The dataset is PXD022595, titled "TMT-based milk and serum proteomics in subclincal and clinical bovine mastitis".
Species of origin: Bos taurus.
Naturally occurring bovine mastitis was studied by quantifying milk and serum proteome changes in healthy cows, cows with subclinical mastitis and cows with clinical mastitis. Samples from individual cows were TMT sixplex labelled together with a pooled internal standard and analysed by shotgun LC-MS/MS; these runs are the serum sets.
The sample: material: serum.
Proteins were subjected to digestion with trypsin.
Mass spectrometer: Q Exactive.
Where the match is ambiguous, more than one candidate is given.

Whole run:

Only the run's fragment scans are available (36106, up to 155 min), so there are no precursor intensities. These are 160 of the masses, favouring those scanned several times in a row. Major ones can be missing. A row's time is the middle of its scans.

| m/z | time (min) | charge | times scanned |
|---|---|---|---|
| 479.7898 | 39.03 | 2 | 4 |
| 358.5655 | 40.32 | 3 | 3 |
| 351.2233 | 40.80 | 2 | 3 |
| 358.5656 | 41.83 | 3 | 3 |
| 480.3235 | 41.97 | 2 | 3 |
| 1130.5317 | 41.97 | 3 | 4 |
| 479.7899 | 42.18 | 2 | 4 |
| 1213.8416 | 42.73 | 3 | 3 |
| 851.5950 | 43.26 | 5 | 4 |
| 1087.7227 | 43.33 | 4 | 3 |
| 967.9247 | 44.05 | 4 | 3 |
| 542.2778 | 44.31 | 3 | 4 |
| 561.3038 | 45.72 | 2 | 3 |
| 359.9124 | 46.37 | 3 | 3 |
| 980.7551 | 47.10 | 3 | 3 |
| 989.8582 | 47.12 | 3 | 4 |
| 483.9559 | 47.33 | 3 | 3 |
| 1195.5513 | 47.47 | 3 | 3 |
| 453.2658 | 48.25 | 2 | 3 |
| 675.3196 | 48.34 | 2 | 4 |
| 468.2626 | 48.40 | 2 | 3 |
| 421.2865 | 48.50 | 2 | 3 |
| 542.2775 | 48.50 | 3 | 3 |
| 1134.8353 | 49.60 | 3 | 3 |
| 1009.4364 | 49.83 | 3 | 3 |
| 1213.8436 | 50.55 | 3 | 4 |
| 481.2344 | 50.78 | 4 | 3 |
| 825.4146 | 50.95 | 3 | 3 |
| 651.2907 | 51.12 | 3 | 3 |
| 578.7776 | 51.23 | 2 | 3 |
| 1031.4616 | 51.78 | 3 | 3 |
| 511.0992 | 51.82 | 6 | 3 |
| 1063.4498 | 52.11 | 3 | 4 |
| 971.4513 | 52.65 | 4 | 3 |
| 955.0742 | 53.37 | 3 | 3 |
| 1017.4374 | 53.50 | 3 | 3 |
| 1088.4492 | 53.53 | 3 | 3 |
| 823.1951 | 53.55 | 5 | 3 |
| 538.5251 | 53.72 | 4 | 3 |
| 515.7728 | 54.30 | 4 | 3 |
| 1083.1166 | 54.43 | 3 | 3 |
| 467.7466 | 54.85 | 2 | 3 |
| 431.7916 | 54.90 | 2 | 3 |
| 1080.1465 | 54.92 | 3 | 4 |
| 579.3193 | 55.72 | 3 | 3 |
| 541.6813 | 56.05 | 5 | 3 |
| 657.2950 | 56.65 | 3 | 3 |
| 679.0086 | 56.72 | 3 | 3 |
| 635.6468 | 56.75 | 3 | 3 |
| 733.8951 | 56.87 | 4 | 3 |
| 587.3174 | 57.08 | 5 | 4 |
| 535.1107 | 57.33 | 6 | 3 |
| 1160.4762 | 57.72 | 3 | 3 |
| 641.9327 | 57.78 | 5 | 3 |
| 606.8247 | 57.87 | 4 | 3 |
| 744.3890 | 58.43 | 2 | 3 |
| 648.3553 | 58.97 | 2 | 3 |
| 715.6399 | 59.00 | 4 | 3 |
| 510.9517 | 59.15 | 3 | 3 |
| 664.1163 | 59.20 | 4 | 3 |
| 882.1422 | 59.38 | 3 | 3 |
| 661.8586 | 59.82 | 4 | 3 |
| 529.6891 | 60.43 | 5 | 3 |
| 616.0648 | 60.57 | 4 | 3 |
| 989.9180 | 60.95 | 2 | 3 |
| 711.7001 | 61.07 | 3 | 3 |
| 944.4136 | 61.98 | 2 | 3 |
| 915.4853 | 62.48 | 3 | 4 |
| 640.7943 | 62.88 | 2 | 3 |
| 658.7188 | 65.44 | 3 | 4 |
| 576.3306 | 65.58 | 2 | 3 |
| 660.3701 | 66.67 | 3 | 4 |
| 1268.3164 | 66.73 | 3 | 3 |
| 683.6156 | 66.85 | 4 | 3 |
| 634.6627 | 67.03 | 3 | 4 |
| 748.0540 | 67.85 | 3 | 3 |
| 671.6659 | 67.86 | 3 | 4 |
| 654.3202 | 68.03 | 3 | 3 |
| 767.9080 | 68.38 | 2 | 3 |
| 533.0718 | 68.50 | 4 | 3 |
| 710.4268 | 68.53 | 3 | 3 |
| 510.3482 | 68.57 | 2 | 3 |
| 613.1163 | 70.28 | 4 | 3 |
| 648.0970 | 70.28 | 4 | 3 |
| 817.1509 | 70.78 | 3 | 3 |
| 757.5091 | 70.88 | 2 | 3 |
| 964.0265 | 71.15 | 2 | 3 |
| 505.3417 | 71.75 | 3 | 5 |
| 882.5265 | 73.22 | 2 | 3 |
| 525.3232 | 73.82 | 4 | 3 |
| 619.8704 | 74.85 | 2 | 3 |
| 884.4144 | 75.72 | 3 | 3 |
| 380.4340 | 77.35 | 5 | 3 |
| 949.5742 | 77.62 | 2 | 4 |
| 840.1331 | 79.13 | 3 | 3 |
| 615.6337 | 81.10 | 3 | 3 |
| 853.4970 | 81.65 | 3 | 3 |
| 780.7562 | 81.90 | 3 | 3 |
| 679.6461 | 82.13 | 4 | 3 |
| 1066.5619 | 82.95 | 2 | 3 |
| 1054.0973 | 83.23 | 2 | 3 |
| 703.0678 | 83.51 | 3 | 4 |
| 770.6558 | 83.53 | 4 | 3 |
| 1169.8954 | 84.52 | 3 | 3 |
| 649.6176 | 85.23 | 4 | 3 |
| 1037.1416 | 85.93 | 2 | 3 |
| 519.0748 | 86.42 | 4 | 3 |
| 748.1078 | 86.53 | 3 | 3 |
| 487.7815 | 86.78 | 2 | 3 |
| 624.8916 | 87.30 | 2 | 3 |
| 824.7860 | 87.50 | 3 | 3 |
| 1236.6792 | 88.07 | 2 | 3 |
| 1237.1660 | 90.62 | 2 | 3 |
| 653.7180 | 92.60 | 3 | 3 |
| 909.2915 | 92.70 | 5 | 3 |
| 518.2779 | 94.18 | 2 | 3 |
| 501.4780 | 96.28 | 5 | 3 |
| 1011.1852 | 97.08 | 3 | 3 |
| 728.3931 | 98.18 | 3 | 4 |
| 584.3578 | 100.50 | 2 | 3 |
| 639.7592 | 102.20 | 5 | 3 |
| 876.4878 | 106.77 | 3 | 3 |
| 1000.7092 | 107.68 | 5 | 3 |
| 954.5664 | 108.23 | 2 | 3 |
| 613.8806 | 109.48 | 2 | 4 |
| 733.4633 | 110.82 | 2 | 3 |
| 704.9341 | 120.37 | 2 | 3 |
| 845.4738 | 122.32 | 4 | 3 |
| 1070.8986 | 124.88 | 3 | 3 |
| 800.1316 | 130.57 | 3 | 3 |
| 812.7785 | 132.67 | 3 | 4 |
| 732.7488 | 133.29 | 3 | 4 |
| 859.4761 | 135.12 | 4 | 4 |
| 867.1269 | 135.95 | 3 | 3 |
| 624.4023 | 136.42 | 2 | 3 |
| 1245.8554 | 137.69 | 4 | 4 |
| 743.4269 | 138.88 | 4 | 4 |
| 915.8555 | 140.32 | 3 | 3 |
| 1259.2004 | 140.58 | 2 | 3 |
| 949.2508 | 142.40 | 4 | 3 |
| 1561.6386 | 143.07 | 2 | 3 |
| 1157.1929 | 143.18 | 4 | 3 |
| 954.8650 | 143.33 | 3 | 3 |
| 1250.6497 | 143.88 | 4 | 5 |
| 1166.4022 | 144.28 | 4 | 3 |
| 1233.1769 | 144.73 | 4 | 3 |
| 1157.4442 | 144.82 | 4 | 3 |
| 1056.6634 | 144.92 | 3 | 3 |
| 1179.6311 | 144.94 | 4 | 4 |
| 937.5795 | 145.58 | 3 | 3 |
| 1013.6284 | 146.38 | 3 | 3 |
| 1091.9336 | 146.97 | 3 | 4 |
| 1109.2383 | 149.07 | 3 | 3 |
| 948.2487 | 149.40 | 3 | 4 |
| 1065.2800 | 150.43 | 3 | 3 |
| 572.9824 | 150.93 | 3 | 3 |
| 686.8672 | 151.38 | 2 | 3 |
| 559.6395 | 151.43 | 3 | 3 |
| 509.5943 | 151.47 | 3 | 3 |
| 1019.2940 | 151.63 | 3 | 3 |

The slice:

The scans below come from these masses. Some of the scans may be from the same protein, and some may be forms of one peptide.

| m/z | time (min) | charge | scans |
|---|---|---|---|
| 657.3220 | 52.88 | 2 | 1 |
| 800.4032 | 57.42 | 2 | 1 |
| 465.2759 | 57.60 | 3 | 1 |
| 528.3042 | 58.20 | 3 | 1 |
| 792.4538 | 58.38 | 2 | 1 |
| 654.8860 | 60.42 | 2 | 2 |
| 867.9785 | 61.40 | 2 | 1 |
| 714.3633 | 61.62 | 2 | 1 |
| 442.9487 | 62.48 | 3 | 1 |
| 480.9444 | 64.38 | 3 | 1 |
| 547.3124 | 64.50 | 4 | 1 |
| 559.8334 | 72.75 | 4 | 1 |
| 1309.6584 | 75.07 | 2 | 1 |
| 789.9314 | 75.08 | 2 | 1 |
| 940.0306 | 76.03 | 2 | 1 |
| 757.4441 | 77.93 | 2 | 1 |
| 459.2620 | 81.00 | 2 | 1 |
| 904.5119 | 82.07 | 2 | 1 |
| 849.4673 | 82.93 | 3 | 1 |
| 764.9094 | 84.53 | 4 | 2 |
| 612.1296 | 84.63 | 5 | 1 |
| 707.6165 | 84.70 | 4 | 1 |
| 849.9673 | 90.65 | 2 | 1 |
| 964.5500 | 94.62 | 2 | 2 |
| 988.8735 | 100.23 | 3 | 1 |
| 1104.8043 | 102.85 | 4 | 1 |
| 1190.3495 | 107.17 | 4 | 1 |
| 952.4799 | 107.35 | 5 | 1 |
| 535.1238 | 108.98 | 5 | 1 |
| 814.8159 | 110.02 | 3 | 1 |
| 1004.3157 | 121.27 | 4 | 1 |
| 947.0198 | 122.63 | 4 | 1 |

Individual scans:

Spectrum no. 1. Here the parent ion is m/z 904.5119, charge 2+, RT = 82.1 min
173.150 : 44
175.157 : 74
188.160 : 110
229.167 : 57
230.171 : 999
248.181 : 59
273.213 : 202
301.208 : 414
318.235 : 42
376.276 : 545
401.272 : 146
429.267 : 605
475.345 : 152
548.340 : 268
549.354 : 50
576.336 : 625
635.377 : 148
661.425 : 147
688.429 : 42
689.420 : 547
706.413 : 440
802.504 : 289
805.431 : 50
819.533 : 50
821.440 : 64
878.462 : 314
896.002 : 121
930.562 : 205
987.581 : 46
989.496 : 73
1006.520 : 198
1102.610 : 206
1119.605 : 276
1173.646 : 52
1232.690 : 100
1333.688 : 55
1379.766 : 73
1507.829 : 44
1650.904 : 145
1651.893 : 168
Identified fragments: 376.276 (y1 +K(tmt)); 475.345 (y2 +V); 635.377 (y3 +C(cam)); 706.413 (y4 +A); 821.440 (y5 +D); 878.462 (y6 +G); 1006.520 (y7 +Q); 1119.605 (y8 +L); 1232.690 (y9 +I); 1379.766 (y10 +F); 1507.829 (y11 +Q); 301.208 (b1 +(tmt)-A); 429.267 (b2 +Q); 576.336 (b3 +F); 689.420 (b4 +I); 802.504 (b5 +L); 930.562 (b6 +Q); 987.581 (b7 +G); 1102.610 (b8 +D); 1173.646 (b9 +A); 1333.688 (b10 +C(cam)); 989.496 (y7-NH3); 273.213 (a1); 401.272 (a2); 548.340 (a3); 661.425 (a4); 896.002 (precursor-NH3++); 230.171 (intact tag)
Match: (tmt)-AQFILQGDAC(cam)VK(tmt)
Conf.: confident
Also possible: nothing close

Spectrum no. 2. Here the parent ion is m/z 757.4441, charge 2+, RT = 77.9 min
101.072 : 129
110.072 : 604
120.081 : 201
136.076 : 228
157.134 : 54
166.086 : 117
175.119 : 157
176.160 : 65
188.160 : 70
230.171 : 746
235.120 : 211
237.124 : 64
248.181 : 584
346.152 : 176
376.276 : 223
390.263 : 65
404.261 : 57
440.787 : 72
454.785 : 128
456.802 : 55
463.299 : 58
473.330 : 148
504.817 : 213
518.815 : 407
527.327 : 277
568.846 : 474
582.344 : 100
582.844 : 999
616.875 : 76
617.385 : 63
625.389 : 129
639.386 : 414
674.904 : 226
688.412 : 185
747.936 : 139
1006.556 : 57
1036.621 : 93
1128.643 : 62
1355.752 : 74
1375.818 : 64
Identified fragments: 166.086 (y1 +F); 237.124 (y2 +A); 454.785 (b4++); 1036.621 (b5 +Q); 518.815 (b5++); 582.844 (b6++ +Q); 639.386 (b7++ +L); 674.904 (b8++ +A); 101.072 (immonium Q); 120.081 (immonium F); 136.076 (immonium Y); 230.171 (intact tag)
Match: (tmt)-K(tmt)GYTQQLAF
Conf.: confident
Also possible: nothing close

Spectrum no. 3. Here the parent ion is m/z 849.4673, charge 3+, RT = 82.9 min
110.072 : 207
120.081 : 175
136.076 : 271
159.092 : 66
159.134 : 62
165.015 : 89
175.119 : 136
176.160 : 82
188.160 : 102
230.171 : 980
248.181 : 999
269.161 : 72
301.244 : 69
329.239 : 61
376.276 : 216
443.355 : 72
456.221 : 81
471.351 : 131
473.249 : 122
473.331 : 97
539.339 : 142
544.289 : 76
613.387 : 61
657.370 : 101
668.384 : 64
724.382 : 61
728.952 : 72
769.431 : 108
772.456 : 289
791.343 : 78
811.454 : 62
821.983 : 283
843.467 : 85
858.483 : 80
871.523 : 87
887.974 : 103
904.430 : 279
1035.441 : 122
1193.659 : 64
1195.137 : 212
Identified fragments: 175.119 (y1 +R); 473.249 (y5); 791.343 (y8 +GC(cam)T); 904.430 (y9 +I); 724.382 (y12++ +K(tmt)AD); 887.974 (y15++ +VVE); 471.351 (b2 +K(tmt)I); 772.456 (b4 +WD); 871.523 (b5 +V); 728.952 (b8++ +VEK(tmt)); 821.983 (b10++ +AD); 456.221 (y5-NH3); 443.355 (a2); 843.467 (precursor-H2O+++); 159.092 (immonium W); 230.171 (intact tag)
Match: K(tmt)IWDVVEK(tmt)ADIGC(cam)TPGSGR
Conf.: possible
Also possible: (tmt)-KIWDVVEK(tmt)ADIGC(cam)TPGSGR [possible]
These differ only in where the modification sits.

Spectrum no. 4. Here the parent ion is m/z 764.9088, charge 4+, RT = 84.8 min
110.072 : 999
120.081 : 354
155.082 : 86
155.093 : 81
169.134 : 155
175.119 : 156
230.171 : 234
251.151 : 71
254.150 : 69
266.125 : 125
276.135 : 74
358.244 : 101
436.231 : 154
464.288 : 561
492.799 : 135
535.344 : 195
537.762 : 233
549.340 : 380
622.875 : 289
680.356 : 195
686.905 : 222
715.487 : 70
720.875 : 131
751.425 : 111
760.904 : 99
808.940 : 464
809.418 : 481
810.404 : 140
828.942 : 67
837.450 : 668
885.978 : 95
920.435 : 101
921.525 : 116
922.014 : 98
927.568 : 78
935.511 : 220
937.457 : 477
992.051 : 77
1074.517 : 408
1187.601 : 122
Identified fragments: 175.119 (y1 +R); 436.231 (y4 +GGF); 680.356 (y6 +MI); 937.457 (y8 +QE); 1074.517 (y9 +H); 537.762 (y9++); 1187.601 (y10 +I); 720.875 (y13++ +GPV); 715.487 (b2 +(tmt)-QK(tmt)); 358.244 (b2++); 927.568 (b4 +PD); 464.288 (b4++); 492.799 (b5++ +G); 549.340 (b6++ +I); 622.875 (b7++ +F); 686.905 (b8++ +Q); 751.425 (b9++ +E); 808.940 (b10++ +D); 837.450 (b11++ +G); 885.978 (b12++ +P); 935.511 (b13++ +V); 992.051 (b14++ +I); 920.435 (y8-NH3); 828.942 (b11-NH3++); 155.082 (internal GP); 251.151 (internal IH); 254.150 (internal GPV); 266.125 (internal HQ); 276.135 (internal FQ); 110.072 (immonium H); 120.081 (immonium F); 230.171 (intact tag)
Match: (tmt)-QK(tmt)PDGIFQEDGPVIHQEMIGGFR
Conf.: confident
Also possible: nothing close

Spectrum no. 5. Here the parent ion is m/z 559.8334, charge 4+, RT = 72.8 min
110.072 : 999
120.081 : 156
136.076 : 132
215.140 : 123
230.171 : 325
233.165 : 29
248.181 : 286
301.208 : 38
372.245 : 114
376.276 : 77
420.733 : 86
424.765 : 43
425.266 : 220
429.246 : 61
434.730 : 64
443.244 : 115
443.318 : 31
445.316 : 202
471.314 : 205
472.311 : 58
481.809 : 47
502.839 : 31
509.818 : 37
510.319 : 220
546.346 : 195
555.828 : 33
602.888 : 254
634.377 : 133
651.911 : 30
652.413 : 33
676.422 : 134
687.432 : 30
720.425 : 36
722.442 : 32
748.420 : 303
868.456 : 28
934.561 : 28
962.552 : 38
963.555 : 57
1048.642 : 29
Identified fragments: 376.276 (y1 +K(tmt)); 445.316 (y4++ +GVK(tmt)); 546.346 (y6++ +SD); 602.888 (y7++ +I); 676.422 (y8++ +F); 301.208 (b1 +(tmt)-A); 372.245 (b2 +A); 471.314 (b3 +V); 634.377 (b4 +Y); 748.420 (b5 +N); 443.244 (b6++ +H); 868.456 (b6-NH3); 434.730 (b6-NH3++); 443.318 (a3); 720.425 (a5); 110.072 (immonium H); 120.081 (immonium F); 136.076 (immonium Y); 230.171 (intact tag)
Match: (tmt)-AAVYNHFISDGVK(tmt)K(tmt)
Conf.: confident
Also possible: nothing close

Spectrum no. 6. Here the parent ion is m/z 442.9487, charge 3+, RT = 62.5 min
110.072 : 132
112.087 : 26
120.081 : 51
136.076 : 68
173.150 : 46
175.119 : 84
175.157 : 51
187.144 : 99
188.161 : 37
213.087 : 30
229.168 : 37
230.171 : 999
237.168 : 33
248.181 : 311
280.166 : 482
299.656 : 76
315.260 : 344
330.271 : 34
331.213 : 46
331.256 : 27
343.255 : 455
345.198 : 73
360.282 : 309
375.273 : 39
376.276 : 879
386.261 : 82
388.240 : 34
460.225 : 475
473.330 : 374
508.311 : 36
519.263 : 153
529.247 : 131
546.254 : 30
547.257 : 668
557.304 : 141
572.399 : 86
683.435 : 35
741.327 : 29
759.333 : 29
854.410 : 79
Identified fragments: 175.119 (y1 +R); 331.213 (y3 +GV); 557.304 (y5 +PE); 572.399 (b3 +TLK(tmt)); 187.144 (a2); 112.087 (immonium R-NH3); 230.171 (intact tag)
Match: TLK(tmt)VVPEGVR
Conf.: unlikely
Also possible: nothing close

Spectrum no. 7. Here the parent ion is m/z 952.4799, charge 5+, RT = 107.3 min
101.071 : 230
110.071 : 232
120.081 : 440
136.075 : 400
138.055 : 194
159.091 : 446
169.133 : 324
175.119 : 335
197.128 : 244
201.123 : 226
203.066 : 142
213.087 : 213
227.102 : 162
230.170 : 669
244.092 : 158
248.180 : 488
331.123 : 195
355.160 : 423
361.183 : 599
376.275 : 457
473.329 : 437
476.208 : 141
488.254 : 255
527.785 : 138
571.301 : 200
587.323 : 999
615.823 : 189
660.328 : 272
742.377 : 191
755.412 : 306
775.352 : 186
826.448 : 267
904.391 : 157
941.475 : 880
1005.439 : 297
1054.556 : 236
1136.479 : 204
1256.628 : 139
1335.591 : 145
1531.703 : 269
Identified fragments: 175.119 (y1 +R); 361.183 (y3 +GE); 476.208 (y4 +D); 660.328 (y6 +AI); 775.352 (y7 +D); 904.391 (y8 +E); 1005.439 (y9 +T); 1136.479 (y10 +M); 1335.591 (y12 +AQ); 1531.703 (y14 +PV); 488.254 (b2 +(tmt)-EE); 587.323 (b3 +V); 755.412 (b5 +PA); 826.448 (b6 +A); 941.475 (b7 +D); 1054.556 (b8 +L); 1256.628 (b10 +SD); 169.133 (internal VP-CO); 197.128 (internal VP); 201.123 (internal LS); 203.066 (internal SD); 213.087 (internal PD); 244.092 (internal DQ); 331.123 (internal SDQ); 355.160 (internal PAAD); 101.071 (immonium Q); 230.170 (intact tag)
Match: (tmt)-EEVPAADLSDQVPDTESETK(tmt)ILLQGTPVAQMTEDAIDGER isolated at M+2
Conf.: likely
Also possible: (tmt)-EEVPAADLSDQVPDTESETK(tmt)ILLQ(deam)GTPVAQMTEDAIDGER isolated at M+1 [unlikely]
Deamidation and a 13C precursor both add about 1 Da.

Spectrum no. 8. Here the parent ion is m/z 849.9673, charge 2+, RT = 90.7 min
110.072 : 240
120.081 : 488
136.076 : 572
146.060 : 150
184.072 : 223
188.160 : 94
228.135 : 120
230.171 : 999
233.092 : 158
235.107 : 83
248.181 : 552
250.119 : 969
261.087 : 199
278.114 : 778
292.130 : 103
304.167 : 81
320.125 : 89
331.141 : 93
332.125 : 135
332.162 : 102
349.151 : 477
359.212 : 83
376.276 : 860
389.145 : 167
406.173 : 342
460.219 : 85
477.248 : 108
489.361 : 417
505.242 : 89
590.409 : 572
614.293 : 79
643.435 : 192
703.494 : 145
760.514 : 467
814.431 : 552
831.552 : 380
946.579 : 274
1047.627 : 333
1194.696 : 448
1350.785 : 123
Identified fragments: 376.276 (y1 +K(tmt)); 489.361 (y2 +L); 590.409 (y3 +T); 703.494 (y4 +L); 760.514 (y5 +G); 831.552 (y6 +A); 946.579 (y7 +D); 1047.627 (y8 +T); 1194.696 (y9 +F); 1350.785 (y11 +GV); 278.114 (b2 +NY); 349.151 (b3 +A); 406.173 (b4 +G); 505.242 (b5 +V); 261.087 (b2-NH3); 331.141 (b3-H2O); 332.125 (b3-NH3); 389.145 (b4-NH3); 250.119 (a2); 477.248 (a5); 228.135 (internal AGV); 235.107 (internal YA); 292.130 (internal YAG); 304.167 (internal GVF); 120.081 (immonium F); 136.076 (immonium Y); 230.171 (intact tag)
Match: NYAGVFTDAGLTLK(tmt)
Conf.: confident
Also possible: nothing close

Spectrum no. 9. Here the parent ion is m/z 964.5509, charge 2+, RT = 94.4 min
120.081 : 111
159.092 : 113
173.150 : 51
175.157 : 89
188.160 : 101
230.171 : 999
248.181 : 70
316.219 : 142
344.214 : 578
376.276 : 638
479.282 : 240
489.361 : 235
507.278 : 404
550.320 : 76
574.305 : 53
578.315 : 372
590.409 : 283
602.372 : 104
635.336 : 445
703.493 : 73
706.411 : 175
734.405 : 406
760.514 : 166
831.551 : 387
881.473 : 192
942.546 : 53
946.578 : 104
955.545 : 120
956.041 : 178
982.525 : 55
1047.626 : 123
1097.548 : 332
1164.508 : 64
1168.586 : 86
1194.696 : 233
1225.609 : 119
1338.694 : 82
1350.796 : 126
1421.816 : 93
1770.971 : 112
Against scan 8, this peptide measures about 229.17 Da heavier. Shared peaks include that scan's y3, y4, y5, y6, y7, y8, y9 and y11. Shifted by that mass: that scan's b2 to 507.278, b3 to 578.315, b4 to 635.336, b5 to 734.405.
Identified fragments: 376.276 (y1 +K(tmt)); 489.361 (y2 +L); 590.409 (y3 +T); 703.493 (y4 +L); 760.514 (y5 +G); 831.551 (y6 +A); 946.578 (y7 +D); 1047.626 (y8 +T); 1194.696 (y9 +F); 1350.796 (y11 +GV); 1421.816 (y12 +A); 344.214 (b1 +(tmt)-N); 507.278 (b2 +Y); 578.315 (b3 +A); 635.336 (b4 +G); 734.405 (b5 +V); 881.473 (b6 +F); 982.525 (b7 +T); 1097.548 (b8 +D); 1168.586 (b9 +A); 1225.609 (b10 +G); 1338.694 (b11 +L); 316.219 (a1); 479.282 (a2); 550.320 (a3); 706.411 (a5); 955.545 (precursor-H2O++); 956.041 (precursor-NH3++); 120.081 (immonium F); 230.171 (intact tag)
Match: (tmt)-NYAGVFTDAGLTLK(tmt)
Conf.: confident
Also possible: nothing close

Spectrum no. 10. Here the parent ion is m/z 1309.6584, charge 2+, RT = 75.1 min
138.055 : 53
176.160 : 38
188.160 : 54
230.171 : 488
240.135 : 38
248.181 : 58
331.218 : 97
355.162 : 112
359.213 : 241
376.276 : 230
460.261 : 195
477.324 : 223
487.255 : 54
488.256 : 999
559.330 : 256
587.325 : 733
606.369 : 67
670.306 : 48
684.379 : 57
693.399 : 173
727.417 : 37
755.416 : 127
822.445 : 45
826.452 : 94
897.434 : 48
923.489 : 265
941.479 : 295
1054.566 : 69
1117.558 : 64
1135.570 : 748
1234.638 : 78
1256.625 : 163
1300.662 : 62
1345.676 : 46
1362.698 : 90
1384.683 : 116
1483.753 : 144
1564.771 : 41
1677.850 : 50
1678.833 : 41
Identified fragments: 376.276 (y1 +K(tmt)); 477.324 (y2 +T); 606.369 (y3 +E); 693.399 (y4 +S); 822.445 (y5 +E); 923.489 (y6 +T); 1135.570 (y8 +PD); 1234.638 (y9 +V); 1362.698 (y10 +Q); 1564.771 (y12 +SD); 1677.850 (y13 +L); 359.213 (b1 +(tmt)-E); 488.256 (b2 +E); 587.325 (b3 +V); 684.379 (b4 +P); 755.416 (b5 +A); 826.452 (b6 +A); 941.479 (b7 +D); 1054.566 (b8 +L); 1256.625 (b10 +SD); 1384.683 (b11 +Q); 1483.753 (b12 +V); 1117.558 (y8-H2O); 1345.676 (y10-NH3); 331.218 (a1); 460.261 (a2); 559.330 (a3); 727.417 (a5); 1300.662 (precursor-H2O++); 240.135 (internal PAA); 355.162 (internal PAAD); 230.171 (intact tag)
Match: (tmt)-EEVPAADLSDQVPDTESETK(tmt)
Conf.: confident
Also possible: nothing close

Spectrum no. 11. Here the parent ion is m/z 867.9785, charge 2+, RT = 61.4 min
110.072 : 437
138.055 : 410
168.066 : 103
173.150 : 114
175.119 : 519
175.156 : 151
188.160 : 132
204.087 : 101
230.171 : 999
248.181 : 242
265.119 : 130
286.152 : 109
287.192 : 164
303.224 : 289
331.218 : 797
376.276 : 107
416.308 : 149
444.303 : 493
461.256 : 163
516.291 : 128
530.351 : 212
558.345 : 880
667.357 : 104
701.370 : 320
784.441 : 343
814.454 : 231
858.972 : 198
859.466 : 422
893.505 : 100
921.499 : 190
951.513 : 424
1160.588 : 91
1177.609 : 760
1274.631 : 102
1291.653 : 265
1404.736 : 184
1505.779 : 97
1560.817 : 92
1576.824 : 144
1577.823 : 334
Identified fragments: 175.119 (y1 +R); 516.291 (y5); 701.370 (y7 +GQ); 814.454 (y8 +L); 951.513 (y9 +H); 1177.609 (y11 +PE); 1291.653 (y12 +N); 1404.736 (y13 +L); 331.218 (b1 +(tmt)-T); 444.303 (b2 +L); 558.345 (b3 +N); 784.441 (b5 +PE); 921.499 (b6 +H); 667.357 (b11++); 286.152 (y2-NH3); 1160.588 (y11-NH3); 1274.631 (y12-NH3); 303.224 (a1); 416.308 (a2); 530.351 (a3); 893.505 (a6); 858.972 (precursor-H2O++); 859.466 (precursor-NH3++); 110.072 (immonium H); 230.171 (intact tag)
Match: (tmt)-TLNPEHLGQGGVQR
Conf.: confident
Also possible: nothing close

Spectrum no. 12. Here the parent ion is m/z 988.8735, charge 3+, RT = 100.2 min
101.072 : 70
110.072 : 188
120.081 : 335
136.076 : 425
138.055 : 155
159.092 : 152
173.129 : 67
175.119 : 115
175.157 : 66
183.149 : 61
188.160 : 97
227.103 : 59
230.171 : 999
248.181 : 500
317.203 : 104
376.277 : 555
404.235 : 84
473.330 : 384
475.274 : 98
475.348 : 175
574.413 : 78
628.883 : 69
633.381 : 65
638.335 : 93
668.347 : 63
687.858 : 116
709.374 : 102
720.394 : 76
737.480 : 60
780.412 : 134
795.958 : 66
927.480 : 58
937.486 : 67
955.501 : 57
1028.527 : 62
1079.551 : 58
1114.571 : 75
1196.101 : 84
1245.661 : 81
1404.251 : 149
Identified fragments: 376.277 (y1 +K(tmt)); 475.348 (y2 +V); 574.413 (y3 +V); 737.480 (y4 +Y); 795.958 (y12++); 317.203 (b1 +(tmt)-S); 404.235 (b2 +S); 475.274 (b3 +A); 638.335 (b4 +Y); 709.374 (b5 +A); 780.412 (b6 +A); 927.480 (b7 +F); 687.858 (b10++ +QYR); 1028.527 (b16++); 1114.571 (b18++ +TA); 1196.101 (b19++ +Y); 1245.661 (b20++ +V); 101.072 (immonium Q); 120.081 (immonium F); 136.076 (immonium Y); 159.092 (immonium W); 230.171 (intact tag)
Match: (tmt)-SSAYAAFQYRPPSTWLTAYVVK(tmt)
Conf.: confident
Also possible: nothing close

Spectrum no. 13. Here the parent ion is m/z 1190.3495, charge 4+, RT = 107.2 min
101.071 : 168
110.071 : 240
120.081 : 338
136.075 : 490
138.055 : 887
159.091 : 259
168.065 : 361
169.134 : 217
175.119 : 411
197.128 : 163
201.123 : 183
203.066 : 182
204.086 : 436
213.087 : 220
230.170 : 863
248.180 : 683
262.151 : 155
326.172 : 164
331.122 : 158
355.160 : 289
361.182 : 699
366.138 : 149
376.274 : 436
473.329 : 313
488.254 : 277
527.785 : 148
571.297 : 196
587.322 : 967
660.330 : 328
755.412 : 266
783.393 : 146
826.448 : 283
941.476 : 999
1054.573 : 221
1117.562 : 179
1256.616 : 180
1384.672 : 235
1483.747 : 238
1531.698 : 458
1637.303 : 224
Identified fragments: 175.119 (y1 +R); 361.182 (y3 +GE); 660.330 (y6 +AID); 1531.698 (y14); 488.254 (b2 +(tmt)-EE); 587.322 (b3 +V); 755.412 (b5 +PA); 826.448 (b6 +A); 941.476 (b7 +D); 1256.616 (b10 +LSD); 1384.672 (b11 +Q); 1483.747 (b12 +V); 169.134 (internal VP-CO); 197.128 (internal VP); 201.123 (internal LS); 203.066 (internal SD); 213.087 (internal PD); 326.172 (internal EVP); 331.122 (internal SDQ); 355.160 (internal PAAD); 101.071 (immonium Q); 230.170 (intact tag)
Match: (tmt)-EEVPAADLSDQVPDTESETK(tmt)ILLQGTPVAQMTEDAIDGER isolated at M+2
Conf.: likely
Also possible: (tmt)-EEVPAADLSDQVPDTESETK(tmt)ILLQ(deam)GTPVAQMTEDAIDGER isolated at M+1 [unlikely]
Deamidation and a 13C precursor both add about 1 Da.

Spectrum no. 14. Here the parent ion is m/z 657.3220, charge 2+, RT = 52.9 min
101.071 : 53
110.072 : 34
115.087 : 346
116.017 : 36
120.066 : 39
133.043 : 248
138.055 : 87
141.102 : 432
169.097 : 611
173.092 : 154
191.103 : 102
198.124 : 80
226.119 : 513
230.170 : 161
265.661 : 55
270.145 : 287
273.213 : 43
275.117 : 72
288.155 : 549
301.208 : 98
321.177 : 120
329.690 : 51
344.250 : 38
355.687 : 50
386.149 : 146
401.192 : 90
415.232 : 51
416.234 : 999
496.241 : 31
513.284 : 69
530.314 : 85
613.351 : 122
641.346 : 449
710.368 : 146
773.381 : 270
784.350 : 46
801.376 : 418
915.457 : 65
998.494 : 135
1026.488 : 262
Identified fragments: 120.066 (y1 +T); 191.103 (y2 +A); 288.155 (y3 +P); 301.208 (b1 +(tmt)-A); 416.234 (b2 +D); 513.284 (b3 +P); 641.346 (b4 +Q); 801.376 (b5 +C(cam)); 1026.488 (b7 +PQ); 173.092 (y2-H2O); 270.145 (y3-H2O); 496.241 (y5-NH3); 784.350 (b5-NH3); 273.213 (a1); 613.351 (a4); 773.381 (a5); 998.494 (a7); 141.102 (internal PA-CO); 169.097 (internal PA); 198.124 (internal PQ-CO); 226.119 (internal PQ); 386.149 (internal PQC(cam)); 101.071 (immonium Q); 133.043 (immonium C(cam)); 230.170 (intact tag)
Match: (tmt)-ADPQC(cam)PQPAT
Conf.: confident
Also possible: nothing close

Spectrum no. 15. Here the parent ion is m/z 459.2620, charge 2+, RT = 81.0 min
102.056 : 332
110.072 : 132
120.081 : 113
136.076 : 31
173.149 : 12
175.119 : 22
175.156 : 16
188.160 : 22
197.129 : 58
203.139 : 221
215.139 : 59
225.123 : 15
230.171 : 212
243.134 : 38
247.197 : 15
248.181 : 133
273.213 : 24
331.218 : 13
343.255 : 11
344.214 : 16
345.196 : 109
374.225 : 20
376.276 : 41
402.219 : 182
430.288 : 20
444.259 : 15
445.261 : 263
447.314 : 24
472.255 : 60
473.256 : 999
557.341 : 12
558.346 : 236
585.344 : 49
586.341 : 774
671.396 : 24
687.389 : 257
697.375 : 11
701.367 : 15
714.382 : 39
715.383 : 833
Identified fragments: 203.139 (y2 +LA); 445.261 (y4 +LE); 345.196 (b1 +(tmt)-D); 402.219 (b2 +G); 473.256 (b3 +A); 586.341 (b4 +L); 715.383 (b5 +E); 697.375 (b5-H2O); 374.225 (a2); 558.346 (a4); 687.389 (a5); 215.139 (internal LE-CO); 225.123 (internal LE-H2O); 243.134 (internal LE); 102.056 (immonium E); 230.171 (intact tag)
Match: (tmt)-DGALELA
Conf.: probable
Also possible: nothing close

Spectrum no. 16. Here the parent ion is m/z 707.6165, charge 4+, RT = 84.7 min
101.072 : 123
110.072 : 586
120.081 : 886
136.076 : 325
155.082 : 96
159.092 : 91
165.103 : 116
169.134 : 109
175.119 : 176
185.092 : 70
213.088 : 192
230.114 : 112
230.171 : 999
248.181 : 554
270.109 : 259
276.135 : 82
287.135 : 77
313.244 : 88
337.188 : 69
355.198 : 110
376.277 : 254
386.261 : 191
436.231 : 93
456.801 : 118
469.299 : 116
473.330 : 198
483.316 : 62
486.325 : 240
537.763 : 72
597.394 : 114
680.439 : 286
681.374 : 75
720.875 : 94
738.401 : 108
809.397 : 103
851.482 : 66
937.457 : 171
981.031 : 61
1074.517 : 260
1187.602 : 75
Relative to scan 4, this peptide measures about 229.17 Da lighter. Recurring here: scan 4's y1, y4, y8, y9, y9++, y10 and y13++. Shifted by that mass: that scan's b2 to 486.325.
Identified fragments: 175.119 (y1 +R); 436.231 (y4 +GGF); 809.397 (y7 +EMI); 937.457 (y8 +Q); 1074.517 (y9 +H); 537.763 (y9++); 1187.602 (y10 +I); 720.875 (y13++ +GPV); 486.325 (b2 +QK(tmt)); 469.299 (b2-NH3); 681.374 (b4-NH3); 738.401 (b5-NH3); 851.482 (b6-NH3); 101.072 (a1); 155.082 (internal GP); 185.092 (internal PD-CO); 213.088 (internal PD); 270.109 (internal PDG); 276.135 (internal FQ); 110.072 (immonium H); 120.081 (immonium F); 230.171 (intact tag)
Match: QK(tmt)PDGIFQEDGPVIHQEMIGGFR
Conf.: probable
Also possible: nothing close

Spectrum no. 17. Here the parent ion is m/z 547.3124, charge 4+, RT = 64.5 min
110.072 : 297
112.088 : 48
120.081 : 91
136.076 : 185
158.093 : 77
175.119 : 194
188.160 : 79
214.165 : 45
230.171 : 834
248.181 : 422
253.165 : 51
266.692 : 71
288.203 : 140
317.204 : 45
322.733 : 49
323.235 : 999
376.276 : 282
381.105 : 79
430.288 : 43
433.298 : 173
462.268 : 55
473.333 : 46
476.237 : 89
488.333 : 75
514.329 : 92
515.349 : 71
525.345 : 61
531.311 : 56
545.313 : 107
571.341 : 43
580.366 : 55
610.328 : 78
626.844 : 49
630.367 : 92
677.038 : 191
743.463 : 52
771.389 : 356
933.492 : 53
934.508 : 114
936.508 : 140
Identified fragments: 376.276 (y1 +K(tmt)); 266.692 (y2++ +R); 323.235 (y3++ +L); 476.237 (b2 +(tmt)-MD); 545.313 (b6++); 626.844 (b7++ +Y); 771.389 (b10++ +SSD); 515.349 (y2-NH3); 743.463 (y4-NH3); 112.088 (immonium R-NH3); 136.076 (immonium Y); 230.171 (intact tag)
Match: (tmt)-MDK(tmt)AGQYSSDLRK(tmt)
Conf.: confident
Also possible: nothing close

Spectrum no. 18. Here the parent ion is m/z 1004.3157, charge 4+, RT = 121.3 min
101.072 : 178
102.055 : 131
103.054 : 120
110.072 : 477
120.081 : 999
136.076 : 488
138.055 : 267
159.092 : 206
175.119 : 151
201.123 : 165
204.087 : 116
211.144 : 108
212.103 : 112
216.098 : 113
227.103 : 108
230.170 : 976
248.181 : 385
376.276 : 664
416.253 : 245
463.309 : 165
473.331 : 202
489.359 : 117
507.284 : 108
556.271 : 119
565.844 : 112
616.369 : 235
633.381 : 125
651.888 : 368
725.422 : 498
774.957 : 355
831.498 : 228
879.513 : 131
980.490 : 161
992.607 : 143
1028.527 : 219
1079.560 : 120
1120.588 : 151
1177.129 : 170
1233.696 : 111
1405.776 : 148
Identified fragments: 175.119 (y1 +R); 1028.527 (y16++); 1120.588 (y18++ +AL); 1177.129 (y19++ +I); 831.498 (b3 +(tmt)-EK(tmt)D); 416.253 (b3++); 565.844 (b6++ +VSL); 616.369 (b7++ +T); 651.888 (b8++ +A); 725.422 (b9++ +F); 774.957 (b10++ +V); 201.123 (internal SL); 101.072 (immonium Q); 102.055 (immonium E); 110.072 (immonium H); 120.081 (immonium F); 230.170 (intact tag)
Match: (tmt)-EK(tmt)DVSLTAFVLIALHEAK(tmt)DIC(cam)EAQVNSLGR
Conf.: probable
Also possible: nothing close

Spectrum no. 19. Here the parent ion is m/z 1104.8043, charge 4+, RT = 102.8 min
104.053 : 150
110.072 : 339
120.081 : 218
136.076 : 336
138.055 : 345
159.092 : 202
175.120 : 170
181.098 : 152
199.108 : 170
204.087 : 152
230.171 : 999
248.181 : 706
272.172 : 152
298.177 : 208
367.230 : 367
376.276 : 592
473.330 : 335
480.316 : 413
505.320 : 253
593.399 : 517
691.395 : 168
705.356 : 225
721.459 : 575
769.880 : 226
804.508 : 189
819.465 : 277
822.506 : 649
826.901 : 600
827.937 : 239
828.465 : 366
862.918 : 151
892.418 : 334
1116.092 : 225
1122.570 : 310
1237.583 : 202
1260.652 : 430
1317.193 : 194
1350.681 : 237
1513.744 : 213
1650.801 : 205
Identified fragments: 376.276 (y1 +K(tmt)); 505.320 (y2 +E); 691.395 (y3 +W); 819.465 (y4 +Q); 1122.570 (y7 +STD); 1237.583 (y8 +D); 1350.681 (y9 +L); 1513.744 (y10 +Y); 1650.801 (y11 +H); 1116.092 (y17++); 1260.652 (y20++ +GMT); 1317.193 (y21++ +I); 367.230 (b1 +(tmt)-H); 480.316 (b2 +L); 593.399 (b3 +I); 721.459 (b4 +Q); 822.506 (b5 +T); 705.356 (b11++); 769.880 (b12++ +Q(deam)); 826.901 (b13++ +N); 892.418 (b14++ +M); 181.098 (internal TP-H2O); 199.108 (internal TP); 298.177 (internal PTV); 104.053 (immonium M); 110.072 (immonium H); 136.076 (immonium Y); 159.092 (immonium W); 230.171 (intact tag)
Match: (tmt)-HLIQTPSGC(cam)GEQ(deam)NMIGMTPTVIAVHYLDSTDQWEK(tmt)
Conf.: likely
Also possible: (tmt)-HLIQTPSGC(cam)GEQN(deam)MIGMTPTVIAVHYLDSTDQWEK(tmt) [unlikely]
These differ only in where the modification sits.

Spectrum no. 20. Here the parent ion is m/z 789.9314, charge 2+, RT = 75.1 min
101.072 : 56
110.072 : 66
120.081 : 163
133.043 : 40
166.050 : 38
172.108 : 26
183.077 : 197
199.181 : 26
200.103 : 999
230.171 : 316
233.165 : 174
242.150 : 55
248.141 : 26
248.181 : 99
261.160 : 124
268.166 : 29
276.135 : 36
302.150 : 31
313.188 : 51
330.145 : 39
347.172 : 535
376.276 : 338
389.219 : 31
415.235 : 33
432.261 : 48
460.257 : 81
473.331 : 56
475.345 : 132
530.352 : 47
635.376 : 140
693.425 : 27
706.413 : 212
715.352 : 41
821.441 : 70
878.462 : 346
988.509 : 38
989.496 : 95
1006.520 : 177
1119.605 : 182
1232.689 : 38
Relative to scan 1, the neutral mass is about 229.16 Da lighter. The peaks in common include that scan's y2, y3, y4, y5, y6, y7, y8 and y9. Moved by the same mass: scan 1's b2 to 200.103, b3 to 347.172, b4 to 460.257.
Identified fragments: 376.276 (y1 +K(tmt)); 475.345 (y2 +V); 635.376 (y3 +C(cam)); 706.413 (y4 +A); 821.441 (y5 +D); 878.462 (y6 +G); 1006.520 (y7 +Q); 1119.605 (y8 +L); 1232.689 (y9 +I); 200.103 (b2 +AQ); 347.172 (b3 +F); 460.257 (b4 +I); 988.509 (y7-H2O); 989.496 (y7-NH3); 183.077 (b2-NH3); 330.145 (b3-NH3); 172.108 (a2); 432.261 (a4); 233.165 (internal FI-CO); 242.150 (internal LQ); 248.141 (internal QF-CO); 261.160 (internal FI); 276.135 (internal QF); 389.219 (internal QFI); 101.072 (immonium Q); 120.081 (immonium F); 133.043 (immonium C(cam)); 230.171 (intact tag)
Match: AQFILQGDAC(cam)VK(tmt)
Conf.: confident
Also possible: nothing close

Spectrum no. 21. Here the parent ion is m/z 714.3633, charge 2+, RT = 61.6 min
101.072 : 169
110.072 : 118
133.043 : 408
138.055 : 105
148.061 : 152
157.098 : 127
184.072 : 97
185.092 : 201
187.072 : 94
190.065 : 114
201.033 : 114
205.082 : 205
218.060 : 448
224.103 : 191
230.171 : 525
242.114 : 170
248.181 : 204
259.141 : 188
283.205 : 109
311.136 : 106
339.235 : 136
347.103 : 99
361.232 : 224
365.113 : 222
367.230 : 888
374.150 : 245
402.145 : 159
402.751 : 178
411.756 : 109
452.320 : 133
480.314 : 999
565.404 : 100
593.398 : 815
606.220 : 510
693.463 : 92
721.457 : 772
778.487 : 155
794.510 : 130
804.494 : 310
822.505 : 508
Identified fragments: 148.061 (y1 +E); 205.082 (y2 +G); 365.113 (y3 +C(cam)); 606.220 (y6 +PSG); 367.230 (b1 +(tmt)-H); 480.314 (b2 +L); 593.398 (b3 +I); 721.457 (b4 +Q); 822.505 (b5 +T); 411.756 (b5++); 187.072 (y2-H2O); 347.103 (y3-H2O); 804.494 (b5-H2O); 402.751 (b5-H2O++); 339.235 (a1); 452.320 (a2); 565.404 (a3); 693.463 (a4); 794.510 (a5); 157.098 (internal PS-CO); 185.092 (internal PS); 190.065 (internal GC(cam)-CO); 218.060 (internal GC(cam)); 224.103 (internal PSG-H2O); 242.114 (internal PSG); 402.145 (internal PSGC(cam)); 101.072 (immonium Q); 110.072 (immonium H); 133.043 (immonium C(cam)); 230.171 (intact tag)
Match: (tmt)-HLIQTPSGC(cam)GE
Conf.: confident
Also possible: nothing close

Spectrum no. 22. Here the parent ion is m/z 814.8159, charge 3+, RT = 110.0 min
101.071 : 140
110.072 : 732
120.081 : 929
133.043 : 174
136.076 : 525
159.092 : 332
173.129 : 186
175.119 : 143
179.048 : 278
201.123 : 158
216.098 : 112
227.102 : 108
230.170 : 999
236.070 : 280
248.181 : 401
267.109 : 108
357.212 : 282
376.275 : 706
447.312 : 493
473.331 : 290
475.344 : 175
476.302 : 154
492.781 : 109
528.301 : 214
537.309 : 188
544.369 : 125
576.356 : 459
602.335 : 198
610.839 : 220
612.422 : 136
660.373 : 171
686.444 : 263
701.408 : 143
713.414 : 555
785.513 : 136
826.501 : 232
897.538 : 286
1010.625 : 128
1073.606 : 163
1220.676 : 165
Identified fragments: 376.275 (y1 +K(tmt)); 447.312 (y2 +A); 576.356 (y3 +E); 713.414 (y4 +H); 357.212 (y4++); 826.501 (y5 +L); 897.538 (y6 +A); 1010.625 (y7 +I); 602.335 (b3 +EK(tmt)D); 701.408 (b4 +V); 1073.606 (b8); 537.309 (b8++); 1220.676 (b9 +F); 610.839 (b9++); 660.373 (b10++ +V); 492.781 (b7-H2O++); 528.301 (b8-H2O++); 173.129 (internal SL-CO); 201.123 (internal SL); 267.109 (internal HE); 110.072 (immonium H); 120.081 (immonium F); 230.170 (intact tag)
Match: EK(tmt)DVSLTAFVLIALHEAK(tmt)
Conf.: confident
Also possible: nothing close

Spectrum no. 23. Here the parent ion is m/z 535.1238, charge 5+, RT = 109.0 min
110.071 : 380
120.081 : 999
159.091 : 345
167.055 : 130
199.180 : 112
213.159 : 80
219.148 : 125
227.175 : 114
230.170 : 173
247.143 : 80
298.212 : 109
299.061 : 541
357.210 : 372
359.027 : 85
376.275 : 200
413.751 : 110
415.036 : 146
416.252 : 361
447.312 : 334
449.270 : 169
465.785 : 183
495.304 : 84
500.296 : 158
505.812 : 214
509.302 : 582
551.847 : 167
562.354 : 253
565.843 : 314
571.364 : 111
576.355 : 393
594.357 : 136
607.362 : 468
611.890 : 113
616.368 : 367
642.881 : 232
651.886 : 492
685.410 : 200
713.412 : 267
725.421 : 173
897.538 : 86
Compared with scan 22, the neutral mass is about 229.16 Da heavier. The peaks in common include that scan's y1, y2, y3, y4, y4++ and y6. Moved by the same mass, divided by the ion's charge: that scan's b8++ to 651.886, b9++ to 725.421.
Identified fragments: 376.275 (y1 +K(tmt)); 447.312 (y2 +A); 576.355 (y3 +E); 713.412 (y4 +H); 357.210 (y4++); 413.751 (y5++ +L); 897.538 (y6 +A); 449.270 (y6++); 505.812 (y7++ +I); 562.354 (y8++ +L); 611.890 (y9++ +V); 416.252 (b3++ +(tmt)-EK(tmt)D); 465.785 (b4++ +V); 509.302 (b5++ +S); 565.843 (b6++ +L); 616.368 (b7++ +T); 651.886 (b8++ +A); 725.421 (b9++ +F); 500.296 (b5-H2O++); 607.362 (b7-H2O++); 642.881 (b8-H2O++); 199.180 (internal LI-CO); 213.159 (internal VL); 219.148 (internal FV-CO); 227.175 (internal LI); 247.143 (internal FV); 298.212 (internal LIA); 110.071 (immonium H); 120.081 (immonium F); 230.170 (intact tag)
Match: (tmt)-EK(tmt)DVSLTAFVLIALHEAK(tmt)
Conf.: probable
Also possible: nothing close

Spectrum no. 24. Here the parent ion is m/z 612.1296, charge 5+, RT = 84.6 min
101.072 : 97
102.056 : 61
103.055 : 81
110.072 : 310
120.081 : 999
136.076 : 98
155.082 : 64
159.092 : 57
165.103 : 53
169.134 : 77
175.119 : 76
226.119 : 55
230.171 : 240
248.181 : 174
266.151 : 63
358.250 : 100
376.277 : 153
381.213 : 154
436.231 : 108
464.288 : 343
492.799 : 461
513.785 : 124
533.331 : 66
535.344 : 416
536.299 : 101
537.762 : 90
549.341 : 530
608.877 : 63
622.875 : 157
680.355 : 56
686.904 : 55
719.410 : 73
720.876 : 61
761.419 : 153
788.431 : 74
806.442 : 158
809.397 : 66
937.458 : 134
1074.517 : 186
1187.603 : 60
The same neutral mass as scan 4, at another charge and at about the same time. Recurring here: that scan's y1, y4, y6, y8, y9, y9++, y10 and y13++.
Identified fragments: 175.119 (y1 +R); 436.231 (y4 +GGF); 680.355 (y6 +MI); 809.397 (y7 +E); 937.458 (y8 +Q); 1074.517 (y9 +H); 537.762 (y9++); 1187.603 (y10 +I); 720.876 (y13++ +GPV); 358.250 (b2++ +(tmt)-QK(tmt)); 464.288 (b4++ +PD); 492.799 (b5++ +G); 549.341 (b6++ +I); 622.875 (b7++ +F); 686.904 (b8++ +Q); 155.082 (internal GP); 101.072 (immonium Q); 102.056 (immonium E); 110.072 (immonium H); 120.081 (immonium F); 230.171 (intact tag)
Match: (tmt)-QK(tmt)PDGIFQEDGPVIHQEMIGGFR
Conf.: confident
Also possible: nothing close
Further peaks fit a co-eluting peptide: (tmt)-FVGWSPPAPQC(cam)K(tmt), 3+, precursor 611.34. Ions: 376.277 (y1); 533.331 (b3); 719.410 (b4); 761.419 (y4); 806.442 (b5)

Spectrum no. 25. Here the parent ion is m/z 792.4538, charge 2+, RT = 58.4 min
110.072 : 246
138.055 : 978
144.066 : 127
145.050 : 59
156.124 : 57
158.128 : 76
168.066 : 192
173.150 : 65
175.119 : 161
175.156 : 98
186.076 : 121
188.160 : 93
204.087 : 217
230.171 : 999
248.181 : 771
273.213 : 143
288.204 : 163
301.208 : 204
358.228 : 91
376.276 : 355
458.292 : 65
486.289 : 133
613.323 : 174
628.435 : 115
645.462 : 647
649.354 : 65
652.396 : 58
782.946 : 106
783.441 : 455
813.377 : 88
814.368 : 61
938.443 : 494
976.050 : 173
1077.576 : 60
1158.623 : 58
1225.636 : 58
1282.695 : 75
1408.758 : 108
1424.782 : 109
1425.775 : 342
Identified fragments: 376.276 (y1 +K(tmt)); 645.462 (y3 +LR); 1282.695 (y9); 301.208 (b1 +(tmt)-A); 358.228 (b2 +G); 486.289 (b3 +Q); 649.354 (b4 +Y); 938.443 (b7 +SSD); 628.435 (y3-NH3); 273.213 (a1); 458.292 (a3); 782.946 (precursor-H2O++); 783.441 (precursor-NH3++); 230.171 (intact tag)
Match: (tmt)-AGQYSSDLRK(tmt) isolated at M+1
Conf.: confident
Also possible: nothing close

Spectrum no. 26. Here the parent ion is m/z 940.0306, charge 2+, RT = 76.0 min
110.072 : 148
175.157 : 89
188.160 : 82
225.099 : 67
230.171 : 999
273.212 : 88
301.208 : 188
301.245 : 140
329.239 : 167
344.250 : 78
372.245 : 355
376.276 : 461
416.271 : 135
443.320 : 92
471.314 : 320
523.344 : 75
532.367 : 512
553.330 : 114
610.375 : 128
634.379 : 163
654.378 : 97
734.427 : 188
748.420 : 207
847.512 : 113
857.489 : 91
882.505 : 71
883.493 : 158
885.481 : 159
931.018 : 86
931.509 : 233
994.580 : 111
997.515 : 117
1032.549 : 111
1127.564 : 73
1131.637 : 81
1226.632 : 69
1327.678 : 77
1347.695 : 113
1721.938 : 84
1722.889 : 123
Against scan 5, the neutral mass is about 357.26 Da lighter. Recurring here: scan 5's b1, b2, b3, b4, b5 and y1.
Identified fragments: 376.276 (y1 +K(tmt)); 532.367 (y3 +GV); 734.427 (y5 +SD); 847.512 (y6 +I); 994.580 (y7 +F); 1131.637 (y8 +H); 301.208 (b1 +(tmt)-A); 372.245 (b2 +A); 471.314 (b3 +V); 634.379 (b4 +Y); 748.420 (b5 +N); 885.481 (b6 +H); 1032.549 (b7 +F); 1347.695 (b10 +ISD); 273.212 (a1); 344.250 (a2); 443.320 (a3); 857.489 (a6); 931.018 (precursor-H2O++); 931.509 (precursor-NH3++); 110.072 (immonium H); 230.171 (intact tag)
Match: (tmt)-AAVYNHFISDGVK(tmt)
Conf.: confident
Also possible: nothing close
Further peaks fit a co-eluting peptide: (tmt)-VSHTVEDC(cam)LSFK(tmt), 2+, precursor 940.50. Ions: 416.271 (b2); 523.344 (y2); 553.330 (b3); 610.375 (y3); 654.378 (b4); 883.493 (y5); 997.515 (b7); 1127.564 (y7); 1226.632 (y8); 1327.678 (y9)

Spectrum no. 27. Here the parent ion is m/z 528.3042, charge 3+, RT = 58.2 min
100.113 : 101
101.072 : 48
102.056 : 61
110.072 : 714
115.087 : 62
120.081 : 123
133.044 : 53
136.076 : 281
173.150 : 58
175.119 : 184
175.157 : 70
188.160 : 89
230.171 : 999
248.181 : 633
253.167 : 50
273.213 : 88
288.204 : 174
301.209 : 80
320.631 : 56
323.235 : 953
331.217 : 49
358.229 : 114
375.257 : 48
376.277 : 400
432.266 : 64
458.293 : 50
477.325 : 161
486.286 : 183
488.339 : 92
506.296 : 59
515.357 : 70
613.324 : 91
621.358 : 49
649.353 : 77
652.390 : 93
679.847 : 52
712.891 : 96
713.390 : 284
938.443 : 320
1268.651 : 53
Identified fragments: 376.277 (y1 +K(tmt)); 323.235 (y3++ +LR); 301.209 (b1 +(tmt)-A); 358.229 (b2 +G); 486.286 (b3 +Q); 649.353 (b4 +Y); 938.443 (b7 +SSD); 515.357 (y2-NH3); 273.213 (a1); 458.293 (a3); 621.358 (a4); 101.072 (immonium Q); 136.076 (immonium Y); 230.171 (intact tag)
Match: (tmt)-AGQYSSDLRK(tmt)
Conf.: confident
Also possible: nothing close

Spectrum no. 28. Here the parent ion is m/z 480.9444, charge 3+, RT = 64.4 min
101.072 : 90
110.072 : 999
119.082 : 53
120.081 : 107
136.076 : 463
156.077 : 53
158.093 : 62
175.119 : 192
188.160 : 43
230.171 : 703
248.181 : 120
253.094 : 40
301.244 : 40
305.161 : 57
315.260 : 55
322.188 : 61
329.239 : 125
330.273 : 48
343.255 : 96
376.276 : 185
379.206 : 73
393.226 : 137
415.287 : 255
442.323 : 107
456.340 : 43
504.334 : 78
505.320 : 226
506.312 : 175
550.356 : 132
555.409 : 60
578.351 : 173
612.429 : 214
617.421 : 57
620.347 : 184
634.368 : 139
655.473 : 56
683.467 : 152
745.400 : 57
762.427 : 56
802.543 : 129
Identified fragments: 175.119 (y1 +R); 322.188 (y2 +F); 393.226 (y3 +A); 506.312 (y4 +L); 634.368 (y5 +Q); 762.427 (y6 +Q); 415.287 (b2 +K(tmt)G); 578.351 (b3 +Y); 158.093 (y1-NH3); 305.161 (y2-NH3); 745.400 (y6-NH3); 330.273 (a1); 550.356 (a3); 101.072 (immonium Q); 120.081 (immonium F); 136.076 (immonium Y); 230.171 (intact tag)
Match: K(tmt)GYTQQLAFR
Conf.: probable
Also possible: (tmt)-KGYTQQLAFR [unlikely]
These differ only in where the modification sits.

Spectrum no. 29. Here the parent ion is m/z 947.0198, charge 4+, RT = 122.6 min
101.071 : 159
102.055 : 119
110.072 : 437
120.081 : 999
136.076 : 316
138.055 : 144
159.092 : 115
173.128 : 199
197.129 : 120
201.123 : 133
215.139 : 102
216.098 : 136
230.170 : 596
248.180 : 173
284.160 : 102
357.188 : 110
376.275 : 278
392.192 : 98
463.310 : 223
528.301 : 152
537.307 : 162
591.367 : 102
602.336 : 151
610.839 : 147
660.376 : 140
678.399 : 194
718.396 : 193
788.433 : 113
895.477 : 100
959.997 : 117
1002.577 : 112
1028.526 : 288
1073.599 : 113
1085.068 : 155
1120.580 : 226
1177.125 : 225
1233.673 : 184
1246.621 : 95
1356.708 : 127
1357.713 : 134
Against scan 18, the neutral mass is about 229.18 Da lighter. The peaks in common include scan 18's y16++, y18++ and y19++. Shifted by that mass, divided by the ion's charge: that scan's b8++ to 537.307, b9++ to 610.839, b10++ to 660.376.
Identified fragments: 1246.621 (y11); 895.477 (y14++ +AK(tmt)D); 959.997 (y15++ +E); 1028.526 (y16++ +H); 1085.068 (y17++ +L); 1120.580 (y18++ +A); 1177.125 (y19++ +I); 1233.673 (y20++ +L); 602.336 (b3 +EK(tmt)D); 788.433 (b5 +VS); 1002.577 (b7 +LT); 1073.599 (b8 +A); 537.307 (b8++); 610.839 (b9++ +F); 660.376 (b10++ +V); 528.301 (b8-H2O++); 102.055 (a1); 173.128 (internal SL-CO); 197.129 (internal LT-H2O); 201.123 (internal SL); 215.139 (internal LT); 101.071 (immonium Q); 110.072 (immonium H); 120.081 (immonium F); 230.170 (intact tag)
Match: EK(tmt)DVSLTAFVLIALHEAK(tmt)DIC(cam)EAQVNSLGR
Conf.: probable
Also possible: nothing close

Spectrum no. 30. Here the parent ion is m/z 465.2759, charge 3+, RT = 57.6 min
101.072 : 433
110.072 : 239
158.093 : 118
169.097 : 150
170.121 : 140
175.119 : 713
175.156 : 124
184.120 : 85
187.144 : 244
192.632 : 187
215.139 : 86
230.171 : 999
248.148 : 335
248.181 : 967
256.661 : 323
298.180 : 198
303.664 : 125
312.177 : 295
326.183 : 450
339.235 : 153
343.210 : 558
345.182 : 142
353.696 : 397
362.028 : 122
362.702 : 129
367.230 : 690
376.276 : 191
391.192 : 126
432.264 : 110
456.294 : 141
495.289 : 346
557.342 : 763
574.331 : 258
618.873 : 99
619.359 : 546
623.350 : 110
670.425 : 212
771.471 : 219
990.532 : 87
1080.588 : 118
Identified fragments: 175.119 (y1 +R); 343.210 (y3 +PA); 456.294 (y4 +I); 557.342 (y5 +T); 670.425 (y6 +I); 771.471 (y7 +T); 367.230 (b1 +(tmt)-H); 184.120 (b1++); 495.289 (b2 +Q); 248.148 (b2++); 623.350 (b3 +Q); 312.177 (b3++); 362.702 (b4++ +T); 158.093 (y1-NH3); 326.183 (y3-NH3); 303.664 (b3-NH3++); 353.696 (b4-H2O++); 339.235 (a1); 169.097 (internal PA); 187.144 (internal TI-CO); 215.139 (internal TI); 101.072 (immonium Q); 110.072 (immonium H); 230.171 (intact tag)
Match: (tmt)-HQQTITIPAR
Conf.: confident
Also possible: nothing close

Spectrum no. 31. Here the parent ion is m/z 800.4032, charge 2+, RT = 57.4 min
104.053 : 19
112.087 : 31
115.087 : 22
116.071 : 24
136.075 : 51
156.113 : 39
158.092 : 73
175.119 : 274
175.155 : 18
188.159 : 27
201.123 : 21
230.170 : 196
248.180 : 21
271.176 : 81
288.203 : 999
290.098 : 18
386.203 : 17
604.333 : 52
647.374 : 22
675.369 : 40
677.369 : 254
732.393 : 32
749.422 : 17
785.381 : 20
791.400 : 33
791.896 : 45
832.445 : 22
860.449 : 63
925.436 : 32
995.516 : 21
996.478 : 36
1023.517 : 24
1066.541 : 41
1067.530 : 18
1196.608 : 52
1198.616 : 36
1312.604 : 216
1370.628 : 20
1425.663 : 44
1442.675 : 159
Identified fragments: 175.119 (y1 +R); 288.203 (y2 +L); 925.436 (y8); 996.478 (y9 +A); 677.369 (y10++ +K(tmt)); 604.333 (b3 +MDK(tmt)); 675.369 (b4 +A); 732.393 (b5 +G); 860.449 (b6 +Q); 1023.517 (b7 +Y); 1312.604 (b10 +SSD); 158.092 (y1-NH3); 271.176 (y2-NH3); 386.203 (y3-NH3); 647.374 (a4); 995.516 (a7); 791.400 (precursor-H2O++); 791.896 (precursor-NH3++); 290.098 (internal SSD); 104.053 (immonium M); 112.087 (immonium R-NH3); 136.075 (immonium Y); 230.170 (intact tag)
Match: MDK(tmt)AGQYSSDLR
Conf.: confident
Also possible: nothing close

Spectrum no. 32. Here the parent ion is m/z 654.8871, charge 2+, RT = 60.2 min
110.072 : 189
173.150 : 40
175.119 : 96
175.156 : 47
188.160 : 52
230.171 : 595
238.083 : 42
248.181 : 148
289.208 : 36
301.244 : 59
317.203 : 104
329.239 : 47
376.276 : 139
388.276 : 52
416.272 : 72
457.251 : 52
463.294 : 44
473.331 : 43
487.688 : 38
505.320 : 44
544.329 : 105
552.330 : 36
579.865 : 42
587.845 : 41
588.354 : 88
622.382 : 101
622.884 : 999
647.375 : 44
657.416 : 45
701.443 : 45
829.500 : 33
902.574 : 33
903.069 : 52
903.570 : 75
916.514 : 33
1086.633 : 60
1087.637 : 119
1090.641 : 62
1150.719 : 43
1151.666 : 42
Identified fragments: 376.276 (y1 +K(tmt)); 505.320 (y2 +E); 317.203 (b1 +(tmt)-S); 416.272 (b2 +V); 544.329 (b3 +Q); 657.416 (b4 +L); 588.354 (y3-CH4SO); 701.443 (y4-CH4SO); 829.500 (y5-CH4SO); 289.208 (a1); 388.276 (a2); 622.884 (precursor-CH4SO++); 230.171 (intact tag)
Match: (tmt)-SVQLM(ox)EK(tmt)
Conf.: probable
Also possible: nothing close

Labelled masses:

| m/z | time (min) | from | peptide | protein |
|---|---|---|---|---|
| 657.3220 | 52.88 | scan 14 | (tmt)-ADPQC(cam)PQPAT | C3 |
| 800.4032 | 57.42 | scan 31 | MDK(tmt)AGQYSSDLR | C3 |
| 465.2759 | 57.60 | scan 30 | (tmt)-HQQTITIPAR | C3 |
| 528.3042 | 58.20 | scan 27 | (tmt)-AGQYSSDLRK(tmt) | C3 |
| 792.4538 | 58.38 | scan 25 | (tmt)-AGQYSSDLRK(tmt) isolated at M+1 | C3 |
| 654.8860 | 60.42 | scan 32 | (tmt)-SVQLM(ox)EK(tmt) | C3 |
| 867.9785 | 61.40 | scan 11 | (tmt)-TLNPEHLGQGGVQR | C3 |
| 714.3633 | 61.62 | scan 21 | (tmt)-HLIQTPSGC(cam)GE | C3 |
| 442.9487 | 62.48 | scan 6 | TLK(tmt)VVPEGVR (only a guess) | C3, if the peptide is right |
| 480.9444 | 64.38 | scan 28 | K(tmt)GYTQQLAFR (site uncertain) | C3 |
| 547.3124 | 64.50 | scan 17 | (tmt)-MDK(tmt)AGQYSSDLRK(tmt) | C3 |
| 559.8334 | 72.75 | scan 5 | (tmt)-AAVYNHFISDGVK(tmt)K(tmt) | C3 |
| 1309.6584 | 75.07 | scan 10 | (tmt)-EEVPAADLSDQVPDTESETK(tmt) | C3 |
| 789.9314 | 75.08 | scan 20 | AQFILQGDAC(cam)VK(tmt) | C3 |
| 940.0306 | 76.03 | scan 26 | (tmt)-AAVYNHFISDGVK(tmt) | C3 |
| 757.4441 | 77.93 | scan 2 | (tmt)-K(tmt)GYTQQLAF | C3 |
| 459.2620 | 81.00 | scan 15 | (tmt)-DGALELA | C3 |
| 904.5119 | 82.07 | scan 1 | (tmt)-AQFILQGDAC(cam)VK(tmt) | C3 |
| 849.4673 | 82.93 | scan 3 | K(tmt)IWDVVEK(tmt)ADIGC(cam)TPGSGR (site uncertain) | C3 |
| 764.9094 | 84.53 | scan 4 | (tmt)-QK(tmt)PDGIFQEDGPVIHQEMIGGFR | C3 |
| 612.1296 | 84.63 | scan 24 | (tmt)-QK(tmt)PDGIFQEDGPVIHQEMIGGFR | C3 |
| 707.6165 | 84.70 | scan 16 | QK(tmt)PDGIFQEDGPVIHQEMIGGFR | C3 |
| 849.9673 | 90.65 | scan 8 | NYAGVFTDAGLTLK(tmt) | C3 |
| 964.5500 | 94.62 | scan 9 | (tmt)-NYAGVFTDAGLTLK(tmt) | C3 |
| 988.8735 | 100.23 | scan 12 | (tmt)-SSAYAAFQYRPPSTWLTAYVVK(tmt) | C3 |
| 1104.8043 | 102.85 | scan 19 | (tmt)-HLIQTPSGC(cam)GEQ(deam)NMIGMTPTVIAVHYLDSTDQWEK(tmt) (site uncertain) | C3 |
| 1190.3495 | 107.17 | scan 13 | (tmt)-EEVPAADLSDQVPDTESETK(tmt)ILLQGTPVAQMTEDAIDGER isolated at M+2 (uncertain) | C3 |
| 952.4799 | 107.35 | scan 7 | (tmt)-EEVPAADLSDQVPDTESETK(tmt)ILLQGTPVAQMTEDAIDGER isolated at M+2 (uncertain) | C3 |
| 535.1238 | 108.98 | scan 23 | (tmt)-EK(tmt)DVSLTAFVLIALHEAK(tmt) | C3 |
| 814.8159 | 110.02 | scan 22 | EK(tmt)DVSLTAFVLIALHEAK(tmt) | C3 |
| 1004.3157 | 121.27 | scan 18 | (tmt)-EK(tmt)DVSLTAFVLIALHEAK(tmt)DIC(cam)EAQVNSLGR | C3 |
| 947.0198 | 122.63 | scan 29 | EK(tmt)DVSLTAFVLIALHEAK(tmt)DIC(cam)EAQVNSLGR | C3 |

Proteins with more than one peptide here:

- Scans 1, 2, 3, 4, 5, 7, 8, 9, 10, 11, 12, 13, 14, 15, 16, 17, 18, 19, 20, 21, 22, 23, 24, 25, 26, 27, 28, 29, 30, 31 and 32: 23 peptides of Complement C3 (C3, Q2UVX4). These scans cover residues 613-645, 656-665, 670-676, 678-690, 709-720, 739-745, 881-890, 913-926, 945-998, 1001-1035, 1050-1059, 1062-1083, 1111-1133 and 1137-1166 of its 1661 residues. Scan 6 may belong here too.